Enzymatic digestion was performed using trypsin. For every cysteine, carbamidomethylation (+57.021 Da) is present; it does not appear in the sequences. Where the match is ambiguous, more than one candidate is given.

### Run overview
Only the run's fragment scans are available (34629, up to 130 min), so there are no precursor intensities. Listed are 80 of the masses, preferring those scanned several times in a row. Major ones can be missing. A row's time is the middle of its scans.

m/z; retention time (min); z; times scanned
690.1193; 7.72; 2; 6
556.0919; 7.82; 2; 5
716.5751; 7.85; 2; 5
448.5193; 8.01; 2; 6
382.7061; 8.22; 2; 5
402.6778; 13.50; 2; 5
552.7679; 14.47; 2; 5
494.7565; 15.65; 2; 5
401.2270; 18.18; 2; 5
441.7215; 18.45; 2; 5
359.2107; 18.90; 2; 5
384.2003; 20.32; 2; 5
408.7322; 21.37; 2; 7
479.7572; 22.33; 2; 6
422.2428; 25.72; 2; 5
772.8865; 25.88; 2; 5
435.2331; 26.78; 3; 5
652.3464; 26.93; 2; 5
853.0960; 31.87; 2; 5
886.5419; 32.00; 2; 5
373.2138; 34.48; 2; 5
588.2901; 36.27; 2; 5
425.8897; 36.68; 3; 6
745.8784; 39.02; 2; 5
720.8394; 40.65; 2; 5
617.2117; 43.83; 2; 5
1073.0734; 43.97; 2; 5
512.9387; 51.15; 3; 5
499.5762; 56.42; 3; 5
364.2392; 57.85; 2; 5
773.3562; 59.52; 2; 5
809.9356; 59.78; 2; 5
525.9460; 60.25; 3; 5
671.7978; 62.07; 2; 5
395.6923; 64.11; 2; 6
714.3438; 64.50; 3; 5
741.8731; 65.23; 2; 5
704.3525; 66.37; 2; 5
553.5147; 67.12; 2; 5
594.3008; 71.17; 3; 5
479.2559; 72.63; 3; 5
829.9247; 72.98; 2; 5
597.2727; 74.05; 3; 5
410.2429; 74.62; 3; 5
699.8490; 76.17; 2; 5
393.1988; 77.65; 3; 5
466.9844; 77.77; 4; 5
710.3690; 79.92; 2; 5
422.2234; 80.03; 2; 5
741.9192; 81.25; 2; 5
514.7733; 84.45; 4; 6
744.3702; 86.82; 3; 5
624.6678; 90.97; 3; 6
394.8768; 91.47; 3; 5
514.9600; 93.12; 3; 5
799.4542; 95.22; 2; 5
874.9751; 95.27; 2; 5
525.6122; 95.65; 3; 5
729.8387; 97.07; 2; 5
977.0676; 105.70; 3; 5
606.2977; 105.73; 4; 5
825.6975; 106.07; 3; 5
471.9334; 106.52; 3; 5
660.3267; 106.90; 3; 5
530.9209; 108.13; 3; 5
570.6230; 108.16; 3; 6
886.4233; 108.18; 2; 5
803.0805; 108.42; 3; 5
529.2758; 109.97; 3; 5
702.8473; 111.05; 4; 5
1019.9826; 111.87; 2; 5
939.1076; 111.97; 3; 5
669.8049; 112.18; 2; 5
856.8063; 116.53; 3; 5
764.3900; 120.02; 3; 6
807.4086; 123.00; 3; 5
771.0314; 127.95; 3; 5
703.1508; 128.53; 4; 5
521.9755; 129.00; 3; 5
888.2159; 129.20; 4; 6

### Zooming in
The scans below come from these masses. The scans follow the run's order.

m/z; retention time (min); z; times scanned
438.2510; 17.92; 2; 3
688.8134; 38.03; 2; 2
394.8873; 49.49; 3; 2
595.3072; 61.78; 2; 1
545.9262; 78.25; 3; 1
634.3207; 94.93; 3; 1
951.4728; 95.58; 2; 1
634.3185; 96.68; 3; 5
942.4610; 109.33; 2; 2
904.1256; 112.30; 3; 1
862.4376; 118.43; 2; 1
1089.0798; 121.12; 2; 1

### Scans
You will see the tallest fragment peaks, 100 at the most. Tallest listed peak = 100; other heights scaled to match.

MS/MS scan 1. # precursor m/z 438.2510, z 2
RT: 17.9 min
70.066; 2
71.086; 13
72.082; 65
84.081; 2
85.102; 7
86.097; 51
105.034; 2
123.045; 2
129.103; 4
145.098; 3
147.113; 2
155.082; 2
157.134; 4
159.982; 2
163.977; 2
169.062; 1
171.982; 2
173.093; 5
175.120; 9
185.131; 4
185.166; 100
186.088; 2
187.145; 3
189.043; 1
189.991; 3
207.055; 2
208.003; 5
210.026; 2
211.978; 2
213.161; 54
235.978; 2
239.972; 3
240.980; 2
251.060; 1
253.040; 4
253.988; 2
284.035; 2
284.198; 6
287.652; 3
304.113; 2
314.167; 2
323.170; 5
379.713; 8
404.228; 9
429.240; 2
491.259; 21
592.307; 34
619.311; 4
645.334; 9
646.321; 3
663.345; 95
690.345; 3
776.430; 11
Peak identities:
185.166,a2
663.345,y7
72.082,imm V
213.161,b2
86.097,imm L/I
592.307,y6
491.259,y5
776.430,y8
404.228,y4
645.334,y7-H2O
175.120,y1
379.713,y8-H2O^2+
284.198,b3
323.170,y7-H2O^2+
173.093,int(AT)
157.134,int(LA-CO)
185.131,int(LA)
646.321,y7-NH3
145.098,int(AT-CO)
287.652,y6-H2O^2+
155.082,int(AT-H2O)
Assignment: VLATSGTAR, probability 0.99

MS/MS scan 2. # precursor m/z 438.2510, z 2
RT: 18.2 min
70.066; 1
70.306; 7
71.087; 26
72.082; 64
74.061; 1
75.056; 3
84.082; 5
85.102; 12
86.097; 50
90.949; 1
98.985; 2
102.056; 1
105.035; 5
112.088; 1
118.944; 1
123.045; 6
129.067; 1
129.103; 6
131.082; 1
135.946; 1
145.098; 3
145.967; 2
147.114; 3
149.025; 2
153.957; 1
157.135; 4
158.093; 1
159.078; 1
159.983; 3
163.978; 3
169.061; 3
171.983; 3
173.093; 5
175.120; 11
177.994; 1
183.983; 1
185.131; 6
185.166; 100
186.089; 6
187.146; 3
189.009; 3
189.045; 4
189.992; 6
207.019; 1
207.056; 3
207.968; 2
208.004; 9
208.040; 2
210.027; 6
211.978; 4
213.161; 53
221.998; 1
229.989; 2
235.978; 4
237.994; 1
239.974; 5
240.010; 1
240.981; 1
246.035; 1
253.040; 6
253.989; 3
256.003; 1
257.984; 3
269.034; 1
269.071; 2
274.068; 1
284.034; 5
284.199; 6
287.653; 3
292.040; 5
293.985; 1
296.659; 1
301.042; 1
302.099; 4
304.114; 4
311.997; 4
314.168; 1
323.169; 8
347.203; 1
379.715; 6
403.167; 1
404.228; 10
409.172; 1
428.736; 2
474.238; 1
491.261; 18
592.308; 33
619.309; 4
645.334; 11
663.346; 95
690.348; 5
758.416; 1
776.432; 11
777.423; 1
Same precursor as scan 1 and at about the same time. Shared peaks include scan 1's b2, b3, y1, y4, y5, y6, y7 and y8.
Peak identities:
185.166,a2
663.346,y7
72.082,imm V
213.161,b2
86.097,imm L/I
592.308,y6
491.261,y5
776.432,y8
645.334,y7-H2O
175.120,y1
404.228,y4
323.169,y7-H2O^2+
284.199,b3
185.131,int(LA)
379.715,y8-H2O^2+
173.093,int(AT)
157.135,int(LA-CO)
287.653,y6-H2O^2+
145.098,int(AT-CO)
74.061,imm T
131.082,int(GT-CO)
296.659,y6^2+
347.203,y3
112.088,imm R-NH3
758.416,y8-H2O
474.238,y5-NH3
159.078,int(GT)
158.093,y1-NH3
Assignment: VLATSGTAR, probability 0.99

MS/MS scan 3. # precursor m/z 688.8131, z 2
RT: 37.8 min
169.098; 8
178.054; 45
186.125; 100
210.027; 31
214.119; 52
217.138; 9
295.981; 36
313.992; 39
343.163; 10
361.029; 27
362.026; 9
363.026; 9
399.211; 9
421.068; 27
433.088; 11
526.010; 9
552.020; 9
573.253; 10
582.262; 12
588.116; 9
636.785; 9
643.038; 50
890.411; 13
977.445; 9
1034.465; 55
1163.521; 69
Peak identities:
186.125,a2
1163.521,y11
1034.465,y10
214.119,b2
890.411,y8
582.262,y11^2+
573.253,y11-H2O^2+
343.163,b3
399.211,y3
977.445,y9
Assignment: NVEGSGGETFHSR, probability 0.90

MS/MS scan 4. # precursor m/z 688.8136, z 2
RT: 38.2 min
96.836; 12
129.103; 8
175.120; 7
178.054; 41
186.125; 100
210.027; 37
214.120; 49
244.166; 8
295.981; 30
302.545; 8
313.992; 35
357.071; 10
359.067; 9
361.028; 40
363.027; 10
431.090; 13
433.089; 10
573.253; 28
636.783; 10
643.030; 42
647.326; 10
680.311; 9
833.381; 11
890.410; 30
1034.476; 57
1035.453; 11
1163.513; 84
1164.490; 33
Same precursor as scan 3 and at about the same time. Shared peaks include scan 3's b2, y8, y10 and y11.
Peak identities:
186.125,a2
1163.513,y11
1034.476,y10
214.120,b2
890.410,y8
573.253,y11-H2O^2+
833.381,y7
647.326,y5
680.311,parent-NH3^2+
175.120,y1
Assignment: NVEGSGGETFHSR, probability 0.99

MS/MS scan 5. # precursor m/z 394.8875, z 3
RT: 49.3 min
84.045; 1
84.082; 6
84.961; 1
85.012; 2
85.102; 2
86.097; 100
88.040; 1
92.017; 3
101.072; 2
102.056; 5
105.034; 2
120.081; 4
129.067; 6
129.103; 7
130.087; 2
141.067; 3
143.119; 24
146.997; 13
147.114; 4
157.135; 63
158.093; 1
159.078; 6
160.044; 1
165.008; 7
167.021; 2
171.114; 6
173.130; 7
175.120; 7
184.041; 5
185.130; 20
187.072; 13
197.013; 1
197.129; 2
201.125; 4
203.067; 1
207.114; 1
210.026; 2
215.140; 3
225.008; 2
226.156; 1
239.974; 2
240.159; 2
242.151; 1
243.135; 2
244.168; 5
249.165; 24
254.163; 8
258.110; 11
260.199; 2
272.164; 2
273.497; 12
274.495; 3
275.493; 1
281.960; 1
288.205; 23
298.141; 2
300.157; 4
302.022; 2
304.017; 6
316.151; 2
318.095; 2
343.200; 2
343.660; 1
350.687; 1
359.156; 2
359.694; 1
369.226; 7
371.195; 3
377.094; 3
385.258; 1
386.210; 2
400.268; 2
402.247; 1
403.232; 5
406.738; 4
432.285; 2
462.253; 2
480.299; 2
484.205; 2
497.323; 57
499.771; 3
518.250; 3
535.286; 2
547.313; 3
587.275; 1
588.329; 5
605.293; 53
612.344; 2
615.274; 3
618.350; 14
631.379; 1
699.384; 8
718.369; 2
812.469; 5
Peak identities:
86.097,imm L/I
157.135,a2
497.323,y4
249.165,y4^2+
185.130,b2
187.072,int(GE)
258.110,int(AGE)
254.163,int(PR)
699.384,y6
173.130,int(LS-CO)
129.103,y1-H2O
129.067,int(AG)
84.082,imm K-NH3
159.078,int(GE-CO)
812.469,y7
244.168,y2
102.056,imm E
201.125,int(LS)
300.157,int(GEL)
406.738,y7^2+
147.114,y1
371.195,b4
499.771,y9^2+
215.140,int(EL-CO)
535.286,y10^2+
462.253,y8-H2O^2+
612.344,y5
343.200,a4
101.072,int(AG-CO)
243.135,int(EL)
316.151,int(LSD)
298.141,int(LSD-H2O)
400.268,y3
130.087,y1-NH3
480.299,y4-NH3
242.151,b3
203.067,int(SD)
88.040,imm D
226.156,y2-H2O
84.045,imm E-H2O
Assignment: LAGELSDPRPK, probability 0.99

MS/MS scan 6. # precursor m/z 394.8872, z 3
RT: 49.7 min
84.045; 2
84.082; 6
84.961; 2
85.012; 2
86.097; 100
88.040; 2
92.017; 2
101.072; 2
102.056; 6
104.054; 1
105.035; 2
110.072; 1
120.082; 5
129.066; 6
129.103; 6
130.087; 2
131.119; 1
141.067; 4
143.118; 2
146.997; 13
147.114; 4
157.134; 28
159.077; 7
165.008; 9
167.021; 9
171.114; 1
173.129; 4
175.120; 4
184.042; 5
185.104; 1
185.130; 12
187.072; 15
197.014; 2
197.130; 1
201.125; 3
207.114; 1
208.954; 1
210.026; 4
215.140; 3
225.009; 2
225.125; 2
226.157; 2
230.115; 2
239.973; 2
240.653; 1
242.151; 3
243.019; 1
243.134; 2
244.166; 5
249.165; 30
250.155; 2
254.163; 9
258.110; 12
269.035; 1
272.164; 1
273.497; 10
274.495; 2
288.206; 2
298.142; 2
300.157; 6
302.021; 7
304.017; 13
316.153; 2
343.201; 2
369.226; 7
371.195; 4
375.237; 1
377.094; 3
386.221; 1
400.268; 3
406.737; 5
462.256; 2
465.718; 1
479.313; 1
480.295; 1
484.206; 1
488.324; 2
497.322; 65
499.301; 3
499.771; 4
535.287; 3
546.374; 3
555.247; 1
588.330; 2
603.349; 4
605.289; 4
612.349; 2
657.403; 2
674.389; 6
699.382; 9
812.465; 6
The same precursor as scan 5 and at about the same time. The peaks in common include that scan's y4, y4^2+, y5, y6, y7, y7^2+, y9^2+ and y10^2+.
Peak identities:
86.097,imm L/I
497.322,y4
249.165,y4^2+
157.134,a2
187.072,int(GE)
185.130,b2
258.110,int(AGE)
699.382,y6
254.163,int(PR)
159.077,int(GE-CO)
84.082,imm K-NH3
129.103,y1-H2O
102.056,imm E
812.465,y7
129.066,int(AG)
300.157,int(GEL)
244.166,y2
406.737,y7^2+
173.129,int(LS-CO)
499.771,y9^2+
147.114,y1
371.195,b4
215.140,int(EL-CO)
201.125,int(LS)
400.268,y3
242.151,b3
535.287,y10^2+
343.201,a4
612.349,y5
243.134,int(EL)
316.153,int(LSD)
462.256,y8-H2O^2+
298.142,int(LSD-H2O)
84.045,imm E-H2O
101.072,int(AG-CO)
130.087,y1-NH3
225.125,int(EL-H2O)
226.157,y2-H2O
88.040,imm D
240.653,y4-NH3^2+
480.295,y4-NH3
479.313,y4-H2O
Assignment: LAGELSDPRPK, probability 0.99

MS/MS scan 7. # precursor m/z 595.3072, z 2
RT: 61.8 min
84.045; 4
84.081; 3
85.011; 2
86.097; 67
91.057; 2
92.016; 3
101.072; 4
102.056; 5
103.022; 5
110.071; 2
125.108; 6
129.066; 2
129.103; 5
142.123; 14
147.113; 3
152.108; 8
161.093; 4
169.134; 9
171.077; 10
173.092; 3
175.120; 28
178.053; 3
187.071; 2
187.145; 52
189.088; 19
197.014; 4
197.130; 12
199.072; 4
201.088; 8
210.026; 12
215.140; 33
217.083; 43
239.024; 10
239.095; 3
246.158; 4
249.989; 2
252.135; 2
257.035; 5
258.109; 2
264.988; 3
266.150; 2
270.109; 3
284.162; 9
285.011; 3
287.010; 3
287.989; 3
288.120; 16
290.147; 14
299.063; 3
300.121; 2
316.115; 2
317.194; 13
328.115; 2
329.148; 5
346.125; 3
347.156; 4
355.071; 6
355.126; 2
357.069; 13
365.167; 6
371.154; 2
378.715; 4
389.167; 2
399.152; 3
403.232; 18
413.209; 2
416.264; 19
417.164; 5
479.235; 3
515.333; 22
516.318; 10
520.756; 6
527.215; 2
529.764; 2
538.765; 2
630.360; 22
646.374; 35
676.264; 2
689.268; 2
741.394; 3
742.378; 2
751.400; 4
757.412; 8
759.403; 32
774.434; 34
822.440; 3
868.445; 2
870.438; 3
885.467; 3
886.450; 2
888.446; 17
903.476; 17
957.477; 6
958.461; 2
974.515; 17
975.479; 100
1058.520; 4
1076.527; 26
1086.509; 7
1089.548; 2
Peak identities:
975.479,y8
86.097,imm L/I
187.145,a2
215.140,b2
759.403,y6
175.120,y1
1076.527,y9
630.360,y5
189.088,int(TS)
403.232,y3
888.446,y7
290.147,y2
197.130,b2-H2O
171.077,int(TS-H2O)
516.318,y4
284.162,b3-H2O
957.477,y8-H2O
102.056,imm E
1058.520,y9-H2O
161.093,int(TS-CO)
84.045,imm E-H2O
346.125,int(SEE)
741.394,y6-H2O
479.235,y8-H2O^2+
870.438,y7-H2O
958.461,y8-NH3
328.115,int(SEE-H2O)
742.378,y6-NH3
529.764,y9-H2O^2+
413.209,b4-H2O
538.765,y9^2+
Assignment: LTSEENLIDR, probability 0.99
Further peaks fit a co-eluting peptide: TDAEQMVVAAR, 2+, precursor 595.79. Ions: b2 217.083, y2 246.158, b3 288.120, y3 317.194, y4 416.264, b4 417.164, y5 515.333, y6 646.374, b6 676.264, y7 774.434, y8 903.476, y9 974.515, y10 1089.548

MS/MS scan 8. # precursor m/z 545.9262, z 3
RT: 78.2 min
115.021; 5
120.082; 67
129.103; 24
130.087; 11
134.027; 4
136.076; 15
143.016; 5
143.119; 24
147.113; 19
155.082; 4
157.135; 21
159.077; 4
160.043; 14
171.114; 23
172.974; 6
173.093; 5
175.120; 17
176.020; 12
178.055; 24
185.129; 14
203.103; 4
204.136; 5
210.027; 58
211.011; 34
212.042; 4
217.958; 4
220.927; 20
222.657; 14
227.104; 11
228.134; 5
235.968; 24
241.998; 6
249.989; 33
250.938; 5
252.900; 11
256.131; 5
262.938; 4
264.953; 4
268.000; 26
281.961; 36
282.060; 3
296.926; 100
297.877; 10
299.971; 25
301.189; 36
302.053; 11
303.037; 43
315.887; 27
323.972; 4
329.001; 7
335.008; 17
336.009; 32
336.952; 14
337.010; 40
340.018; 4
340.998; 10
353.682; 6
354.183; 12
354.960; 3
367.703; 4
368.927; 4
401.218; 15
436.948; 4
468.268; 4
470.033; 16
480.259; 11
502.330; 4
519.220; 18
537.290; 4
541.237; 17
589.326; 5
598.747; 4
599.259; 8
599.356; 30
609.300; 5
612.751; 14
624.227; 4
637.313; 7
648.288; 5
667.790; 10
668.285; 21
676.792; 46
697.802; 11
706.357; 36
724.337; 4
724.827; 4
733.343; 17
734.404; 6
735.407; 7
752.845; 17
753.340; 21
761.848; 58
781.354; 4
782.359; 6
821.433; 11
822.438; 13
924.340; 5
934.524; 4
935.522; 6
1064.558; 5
Peak identities: -
Assignment: unidentified

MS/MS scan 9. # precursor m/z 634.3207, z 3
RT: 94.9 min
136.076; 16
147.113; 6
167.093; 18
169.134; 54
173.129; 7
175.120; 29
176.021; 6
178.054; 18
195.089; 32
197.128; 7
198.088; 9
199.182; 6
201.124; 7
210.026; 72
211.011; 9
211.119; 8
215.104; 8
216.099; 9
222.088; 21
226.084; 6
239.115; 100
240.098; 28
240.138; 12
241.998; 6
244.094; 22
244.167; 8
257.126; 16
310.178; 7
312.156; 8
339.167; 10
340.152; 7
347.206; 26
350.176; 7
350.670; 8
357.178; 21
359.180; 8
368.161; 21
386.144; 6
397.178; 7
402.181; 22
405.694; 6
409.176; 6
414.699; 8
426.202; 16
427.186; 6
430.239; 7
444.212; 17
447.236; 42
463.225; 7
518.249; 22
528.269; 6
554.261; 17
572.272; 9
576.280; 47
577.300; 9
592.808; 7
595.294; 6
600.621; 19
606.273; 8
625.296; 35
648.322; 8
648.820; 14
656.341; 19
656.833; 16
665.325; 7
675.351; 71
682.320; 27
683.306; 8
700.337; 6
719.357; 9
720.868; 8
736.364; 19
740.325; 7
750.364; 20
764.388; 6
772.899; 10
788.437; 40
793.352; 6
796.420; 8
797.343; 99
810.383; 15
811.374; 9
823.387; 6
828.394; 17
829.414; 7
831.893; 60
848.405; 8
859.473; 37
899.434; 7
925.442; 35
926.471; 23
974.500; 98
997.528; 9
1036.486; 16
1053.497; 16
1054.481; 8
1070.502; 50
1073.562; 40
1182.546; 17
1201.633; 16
Peak identities:
974.500,y8
675.351,y5
576.280,y4
447.236,y3
788.437,y6
1073.562,y9
859.473,y7
682.320,b6-H2O
244.094,b2
357.178,b3
656.341,y11-H2O^2+
444.212,b4
828.394,b7
554.261,b5-H2O
1201.633,y10
136.076,imm Y
426.202,b4-H2O
656.833,y11-NH3^2+
810.383,b7-H2O
772.899,y13^2+
339.167,b3-H2O
216.099,a2
572.272,b5
811.374,b7-NH3
683.306,b6-NH3
720.868,y12-NH3^2+
430.239,y7^2+
340.152,b3-NH3
310.178,y2
592.808,y10-NH3^2+
700.337,b6
764.388,y13-NH3^2+
427.186,b4-NH3
226.084,b2-H2O
147.113,y1
Assignment: QDLSQQQVDALVEHYK, probability 0.99
Further peaks fit a co-eluting peptide: THYGFLEQKGDYDTAR, 3+, precursor 634.30. Ions: y1 175.120, b2 239.115, y3 347.206, b3 402.181, b5 606.273, y5 625.296, b6 719.357, y6 740.325, y7 797.343, b7 848.405, y8 925.442, y9 1053.497, y10 1182.546

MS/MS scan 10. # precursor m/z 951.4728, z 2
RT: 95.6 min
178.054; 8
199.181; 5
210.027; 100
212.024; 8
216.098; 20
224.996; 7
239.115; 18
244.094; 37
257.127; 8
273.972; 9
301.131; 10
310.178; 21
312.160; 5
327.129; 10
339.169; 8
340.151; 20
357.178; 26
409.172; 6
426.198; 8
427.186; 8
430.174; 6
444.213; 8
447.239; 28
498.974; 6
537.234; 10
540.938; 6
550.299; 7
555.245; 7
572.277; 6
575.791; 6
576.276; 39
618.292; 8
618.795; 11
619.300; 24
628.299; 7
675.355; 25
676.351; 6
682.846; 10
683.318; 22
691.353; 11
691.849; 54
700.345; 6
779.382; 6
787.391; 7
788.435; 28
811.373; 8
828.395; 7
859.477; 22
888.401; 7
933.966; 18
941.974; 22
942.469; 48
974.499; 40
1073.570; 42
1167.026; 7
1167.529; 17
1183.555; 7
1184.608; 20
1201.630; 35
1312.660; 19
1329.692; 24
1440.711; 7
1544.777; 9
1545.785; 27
Peak identities:
942.469,parent-NH3^2+
1073.570,y9
974.499,y8
576.276,y4
244.094,b2
1201.630,y10
447.239,y3
788.435,y6
1545.785,y13 iso1
357.178,b3
675.355,y5
1329.692,y11
941.974,parent-H2O^2+
859.477,y7
310.178,y2
340.151,b3-NH3
1184.608,y10-NH3
216.098,a2
1312.660,y11-NH3
301.131,int(HY)
1544.777,y13
257.127,int(QQ)
811.373,b7-NH3
427.186,b4-NH3
339.169,b3-H2O
444.213,b4
426.198,b4-H2O
787.391,b14-H2O^2+
1440.711,y12-NH3
555.245,b5-NH3
828.395,b7
572.277,b5
430.174,int(EHY)
Assignment: QDLSQQQVDALVEHYK with an M+1 precursor, probability 0.99

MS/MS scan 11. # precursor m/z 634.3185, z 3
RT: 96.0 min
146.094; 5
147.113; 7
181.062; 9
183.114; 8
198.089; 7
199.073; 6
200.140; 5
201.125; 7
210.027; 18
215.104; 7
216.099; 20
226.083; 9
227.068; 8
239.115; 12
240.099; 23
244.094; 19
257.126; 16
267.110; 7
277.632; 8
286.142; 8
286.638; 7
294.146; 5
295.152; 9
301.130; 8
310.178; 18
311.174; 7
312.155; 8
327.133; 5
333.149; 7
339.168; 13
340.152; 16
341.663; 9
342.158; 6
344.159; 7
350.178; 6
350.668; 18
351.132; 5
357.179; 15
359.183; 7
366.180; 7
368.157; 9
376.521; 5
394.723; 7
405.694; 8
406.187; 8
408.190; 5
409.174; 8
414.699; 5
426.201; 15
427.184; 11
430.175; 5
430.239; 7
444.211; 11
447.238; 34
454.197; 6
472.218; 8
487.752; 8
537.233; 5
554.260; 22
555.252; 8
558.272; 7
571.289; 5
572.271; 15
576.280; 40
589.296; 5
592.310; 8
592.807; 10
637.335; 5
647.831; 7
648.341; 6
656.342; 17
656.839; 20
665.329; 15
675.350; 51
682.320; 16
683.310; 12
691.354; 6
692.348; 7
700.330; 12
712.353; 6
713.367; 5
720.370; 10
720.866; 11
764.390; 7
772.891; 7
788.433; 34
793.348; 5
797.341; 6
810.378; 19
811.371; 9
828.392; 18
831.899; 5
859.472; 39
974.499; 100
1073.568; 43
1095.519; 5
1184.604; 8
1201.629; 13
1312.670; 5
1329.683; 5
The same precursor as scan 9. Recurring here: scan 9's y5, y6, y7, y7^2+, y8, y9, y10 and y13^2+.
Peak identities:
974.499,y8
675.350,y5
1073.568,y9
576.280,y4
859.472,y7
447.238,y3
788.433,y6
554.260,b5-H2O
216.099,a2
656.839,y11-NH3^2+
810.378,b7-H2O
244.094,b2
310.178,y2
828.392,b7
656.342,y11-H2O^2+
257.126,int(QQ)
682.320,b6-H2O
340.152,b3-NH3
357.179,b3
572.271,b5
426.201,b4-H2O
339.168,b3-H2O
1201.629,y10
239.115,int(EH-CO)
700.330,b6
683.310,b6-NH3
427.184,b4-NH3
720.866,y12-NH3^2+
444.211,b4
720.370,y12-H2O^2+
592.807,y10-NH3^2+
226.083,b2-H2O
1184.604,y10-NH3
472.218,int(SQQQ)
301.130,int(HY)
487.752,y8^2+
286.142,int(VDA)
227.068,b2-NH3
183.114,int(LS-H2O)
592.310,y10-H2O^2+
772.891,y13^2+
344.159,int(SQQ)
201.125,int(LS)
366.180,int(VEH)
215.104,int(VD)
267.110,int(EH)
558.272,y4-H2O
430.239,y7^2+
394.723,y6^2+
147.113,y1
1312.670,y11-NH3
430.175,int(EHY)
1329.683,y11
1095.519,b10-H2O
Assignment: QDLSQQQVDALVEHYK, probability 0.99

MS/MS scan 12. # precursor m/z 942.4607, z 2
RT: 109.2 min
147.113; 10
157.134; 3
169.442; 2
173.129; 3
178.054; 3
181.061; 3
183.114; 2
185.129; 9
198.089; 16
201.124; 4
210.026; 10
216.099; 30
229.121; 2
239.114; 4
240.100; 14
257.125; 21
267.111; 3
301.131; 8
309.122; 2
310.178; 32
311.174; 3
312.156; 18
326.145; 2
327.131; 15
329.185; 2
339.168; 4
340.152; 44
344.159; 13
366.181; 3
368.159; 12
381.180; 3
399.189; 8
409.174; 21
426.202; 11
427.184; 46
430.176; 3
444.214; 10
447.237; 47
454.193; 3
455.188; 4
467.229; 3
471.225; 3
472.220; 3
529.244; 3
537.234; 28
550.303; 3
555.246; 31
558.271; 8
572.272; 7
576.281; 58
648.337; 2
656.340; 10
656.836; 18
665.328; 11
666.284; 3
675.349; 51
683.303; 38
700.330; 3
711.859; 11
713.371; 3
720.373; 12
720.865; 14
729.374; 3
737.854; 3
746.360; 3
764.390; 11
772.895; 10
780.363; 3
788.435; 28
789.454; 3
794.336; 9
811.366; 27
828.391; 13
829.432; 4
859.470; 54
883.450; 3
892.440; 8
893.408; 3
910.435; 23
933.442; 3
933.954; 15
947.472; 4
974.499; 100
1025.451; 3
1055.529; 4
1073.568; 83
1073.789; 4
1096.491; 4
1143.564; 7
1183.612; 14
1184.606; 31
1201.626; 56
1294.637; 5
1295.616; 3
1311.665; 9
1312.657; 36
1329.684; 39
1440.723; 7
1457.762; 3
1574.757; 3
Relative to scan 11, the neutral mass is about 17.03 Da lighter. Recurring here: scan 11's y5, y6, y7, y8, y9, y10, y11 and y13^2+. Shifted by that mass: that scan's b3 to 340.152, b4 to 427.184, b5 to 555.246, b6 to 683.303, b7 to 811.366.
Peak identities:
974.499,y8
1073.568,y9
576.281,y4
1201.626,y10
859.470,y7
675.349,y5
447.237,y3
427.184,b4
340.152,b3
1329.684,y11
683.303,b6
1312.657,y11-NH3
310.178,y2
1184.606,y10-NH3
555.246,b5
216.099,int(SQ)
537.234,b5-H2O
788.435,y6
811.366,b7
910.435,b8
257.125,int(QQ)
409.174,b4-H2O
656.836,y11-NH3^2+
312.156,a3
198.089,int(SQ-H2O)
933.954,parent-NH3^2+
1183.612,y10-H2O
720.865,y12-NH3^2+
344.159,int(SQQ)
720.373,y12-H2O^2+
656.340,y11-H2O^2+
444.214,int(DLSQ)
147.113,y1
772.895,y13^2+
794.336,b7-NH3
185.129,int(AL)
1311.665,y11-H2O
399.189,a4
301.131,int(HY)
558.271,y4-H2O
1440.723,y12-NH3
239.114,int(EH-CO)
829.432,y14^2+
1096.491,b10
201.124,int(LS)
311.174,int(LSQ-H2O)
472.220,int(SQQQ)
1574.757,b14
471.225,int(QQVD)
666.284,b6-NH3
366.181,int(VEH)
1457.762,y12
529.244,int(VEHY)
173.129,int(LS-CO)
157.134,int(AL-CO)
893.408,b8-NH3
430.176,int(EHY)
729.374,y12^2+
1025.451,b9
267.111,int(EH)
183.114,int(LS-H2O)
326.145,int(SQQ-H2O)
329.185,int(LSQ)
229.121,int(DL)
Assignment: [Gln->pyro-Glu]-QDLSQQQVDALVEHYK, probability 0.99

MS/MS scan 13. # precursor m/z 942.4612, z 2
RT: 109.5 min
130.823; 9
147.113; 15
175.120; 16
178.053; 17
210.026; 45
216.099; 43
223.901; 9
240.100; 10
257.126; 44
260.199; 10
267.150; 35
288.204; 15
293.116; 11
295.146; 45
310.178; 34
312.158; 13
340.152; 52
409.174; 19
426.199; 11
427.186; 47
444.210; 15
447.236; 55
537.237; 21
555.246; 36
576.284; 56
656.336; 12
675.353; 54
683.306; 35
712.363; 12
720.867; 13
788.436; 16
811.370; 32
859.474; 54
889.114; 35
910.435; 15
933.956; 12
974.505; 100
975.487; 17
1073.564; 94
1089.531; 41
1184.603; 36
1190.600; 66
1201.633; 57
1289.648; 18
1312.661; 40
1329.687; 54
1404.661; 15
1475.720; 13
The same precursor as scan 12 and at about the same time. The peaks in common include scan 12's y4, y5, y6, y7, y8, y9, y10 and y11.
Peak identities:
974.505,y8
1073.564,y9
1201.633,y10
576.284,y4
447.236,y3
675.353,y5
1329.687,y11
859.474,y7
340.152,b3
427.186,b4
257.126,int(QQ)
216.099,int(SQ)
1312.661,y11-NH3
1184.603,y10-NH3
555.246,b5
683.306,b6
310.178,y2
811.370,b7
537.237,b5-H2O
409.174,b4-H2O
788.436,y6
147.113,y1
910.435,b8
444.210,int(DLSQ)
720.867,y12-NH3^2+
312.158,a3
933.956,parent-NH3^2+
656.336,y11-H2O^2+
Assignment: [Gln->pyro-Glu]-QDLSQQQVDALVEHYK, probability 0.99

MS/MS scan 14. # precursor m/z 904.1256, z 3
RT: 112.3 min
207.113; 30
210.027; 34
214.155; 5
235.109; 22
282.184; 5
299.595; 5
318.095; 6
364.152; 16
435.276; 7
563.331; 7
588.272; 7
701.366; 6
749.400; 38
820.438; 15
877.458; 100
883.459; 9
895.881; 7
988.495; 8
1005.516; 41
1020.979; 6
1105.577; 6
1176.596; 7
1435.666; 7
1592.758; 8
Peak identities:
877.458,y8
1005.516,y9
749.400,y6
207.113,a2
235.109,b2
364.152,b3
820.438,y7
1592.758,b15
988.495,y9-NH3
435.276,y3
1176.596,b11
563.331,y4
1435.666,y13
1105.577,b10
318.095,int(DSD)
282.184,int(PIA)
Assignment: AYEAQFGKPIAVDSDLQGAGEQFIR, probability 0.90

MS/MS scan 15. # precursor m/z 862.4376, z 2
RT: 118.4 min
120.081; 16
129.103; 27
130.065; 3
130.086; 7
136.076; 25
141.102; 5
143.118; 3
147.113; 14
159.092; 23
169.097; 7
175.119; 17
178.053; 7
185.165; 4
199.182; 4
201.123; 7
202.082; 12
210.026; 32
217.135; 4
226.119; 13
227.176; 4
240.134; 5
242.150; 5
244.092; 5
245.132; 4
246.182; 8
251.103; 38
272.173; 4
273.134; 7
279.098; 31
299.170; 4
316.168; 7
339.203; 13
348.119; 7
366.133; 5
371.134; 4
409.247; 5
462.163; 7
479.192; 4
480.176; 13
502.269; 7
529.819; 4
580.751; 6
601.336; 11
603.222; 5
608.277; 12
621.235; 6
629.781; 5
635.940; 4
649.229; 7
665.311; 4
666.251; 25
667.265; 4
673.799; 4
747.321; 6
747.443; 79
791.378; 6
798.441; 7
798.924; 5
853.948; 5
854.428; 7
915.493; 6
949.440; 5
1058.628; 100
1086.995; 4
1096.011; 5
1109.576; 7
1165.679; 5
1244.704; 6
Peak identities:
1058.628,y9
747.443,y6
251.103,a2
279.098,b2
129.103,y1-H2O
136.076,imm Y
666.251,b5
159.092,imm W
147.113,y1
339.203,int(IPQ)
480.176,b4
226.119,int(PQ)
202.082,int(SN)
601.336,int(PQLYV)
246.182,y2
462.163,b4-H2O
348.119,b3-H2O
502.269,int(PQLY)
649.229,b5-NH3
130.086,y1-NH3
1244.704,y10
242.150,int(QL)
366.133,b3
409.247,y3
529.819,y9^2+
Assignment: DYSNWPTIPQLYVK, probability 0.99

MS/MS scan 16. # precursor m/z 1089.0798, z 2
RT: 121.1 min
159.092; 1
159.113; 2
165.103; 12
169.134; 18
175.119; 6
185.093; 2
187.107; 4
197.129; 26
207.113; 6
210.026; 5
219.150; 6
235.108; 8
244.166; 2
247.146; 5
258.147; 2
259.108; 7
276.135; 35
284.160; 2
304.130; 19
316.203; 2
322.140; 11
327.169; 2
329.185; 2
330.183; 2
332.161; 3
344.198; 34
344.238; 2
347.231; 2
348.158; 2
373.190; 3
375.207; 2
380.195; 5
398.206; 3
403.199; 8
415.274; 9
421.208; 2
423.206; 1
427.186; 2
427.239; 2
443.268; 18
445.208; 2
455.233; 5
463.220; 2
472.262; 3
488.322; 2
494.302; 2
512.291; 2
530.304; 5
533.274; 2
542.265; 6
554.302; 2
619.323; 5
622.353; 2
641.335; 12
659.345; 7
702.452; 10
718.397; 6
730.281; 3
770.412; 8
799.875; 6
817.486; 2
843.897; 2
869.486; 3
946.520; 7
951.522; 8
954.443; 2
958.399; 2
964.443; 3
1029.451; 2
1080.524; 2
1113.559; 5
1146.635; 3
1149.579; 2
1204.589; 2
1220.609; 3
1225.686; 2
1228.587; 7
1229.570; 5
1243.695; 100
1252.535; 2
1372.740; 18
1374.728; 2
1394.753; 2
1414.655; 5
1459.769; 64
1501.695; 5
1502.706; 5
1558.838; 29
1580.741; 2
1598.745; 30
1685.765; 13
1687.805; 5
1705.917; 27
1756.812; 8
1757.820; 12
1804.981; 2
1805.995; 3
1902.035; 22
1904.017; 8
Peak identities:
1243.695,y11
1459.769,y13
276.135,b2
344.198,int(PVF)
1558.838,y14
1705.917,y15
197.129,int(PV)
1902.035,y17
1372.740,y12
169.134,int(PV-CO)
443.268,int(PVFV)
702.452,y6
951.522,y17^2+
659.345,int(PVFVSE)
946.520,y8
259.108,b2-NH3
718.397,b6
175.119,y1
219.150,int(VF-CO)
247.146,int(VF)
619.323,b5
455.233,b4-NH3
530.304,int(PVFVS)
187.107,int(VS)
1805.995,y16 iso1
1146.635,y10
373.190,b3
472.262,b4
1804.981,y16
817.486,y7
159.113,int(VS-CO)
622.353,y11^2+
1225.686,y11-H2O
488.322,y4
463.220,int(FVSE)
Assignment: FQPVFVSEPTVEDTISILR, probability 0.99
Further peaks fit a co-eluting peptide: AYSVASPSWDDEVEFFSIK, 2+, precursor 1089.01. Ions: b2 235.108, b3 322.140, y3 347.231, b4 421.208, y4 494.302, y6 770.412, y7 869.486, y9 1113.559, y10 1228.587, y11 1414.655, y12 1501.695, y13 1598.745, y15 1756.812

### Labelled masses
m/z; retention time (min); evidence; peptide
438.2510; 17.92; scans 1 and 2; VLATSGTAR
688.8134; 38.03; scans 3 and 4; NVEGSGGETFHSR
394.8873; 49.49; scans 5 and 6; LAGELSDPRPK
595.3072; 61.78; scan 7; LTSEENLIDR
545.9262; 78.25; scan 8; unassigned
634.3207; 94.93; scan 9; QDLSQQQVDALVEHYK
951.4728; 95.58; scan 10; QDLSQQQVDALVEHYK with an M+1 precursor
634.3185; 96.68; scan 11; QDLSQQQVDALVEHYK
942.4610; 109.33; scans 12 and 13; [Gln->pyro-Glu]-QDLSQQQVDALVEHYK
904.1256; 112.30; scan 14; AYEAQFGKPIAVDSDLQGAGEQFIR
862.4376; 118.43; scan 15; DYSNWPTIPQLYVK
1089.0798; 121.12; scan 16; FQPVFVSEPTVEDTISILR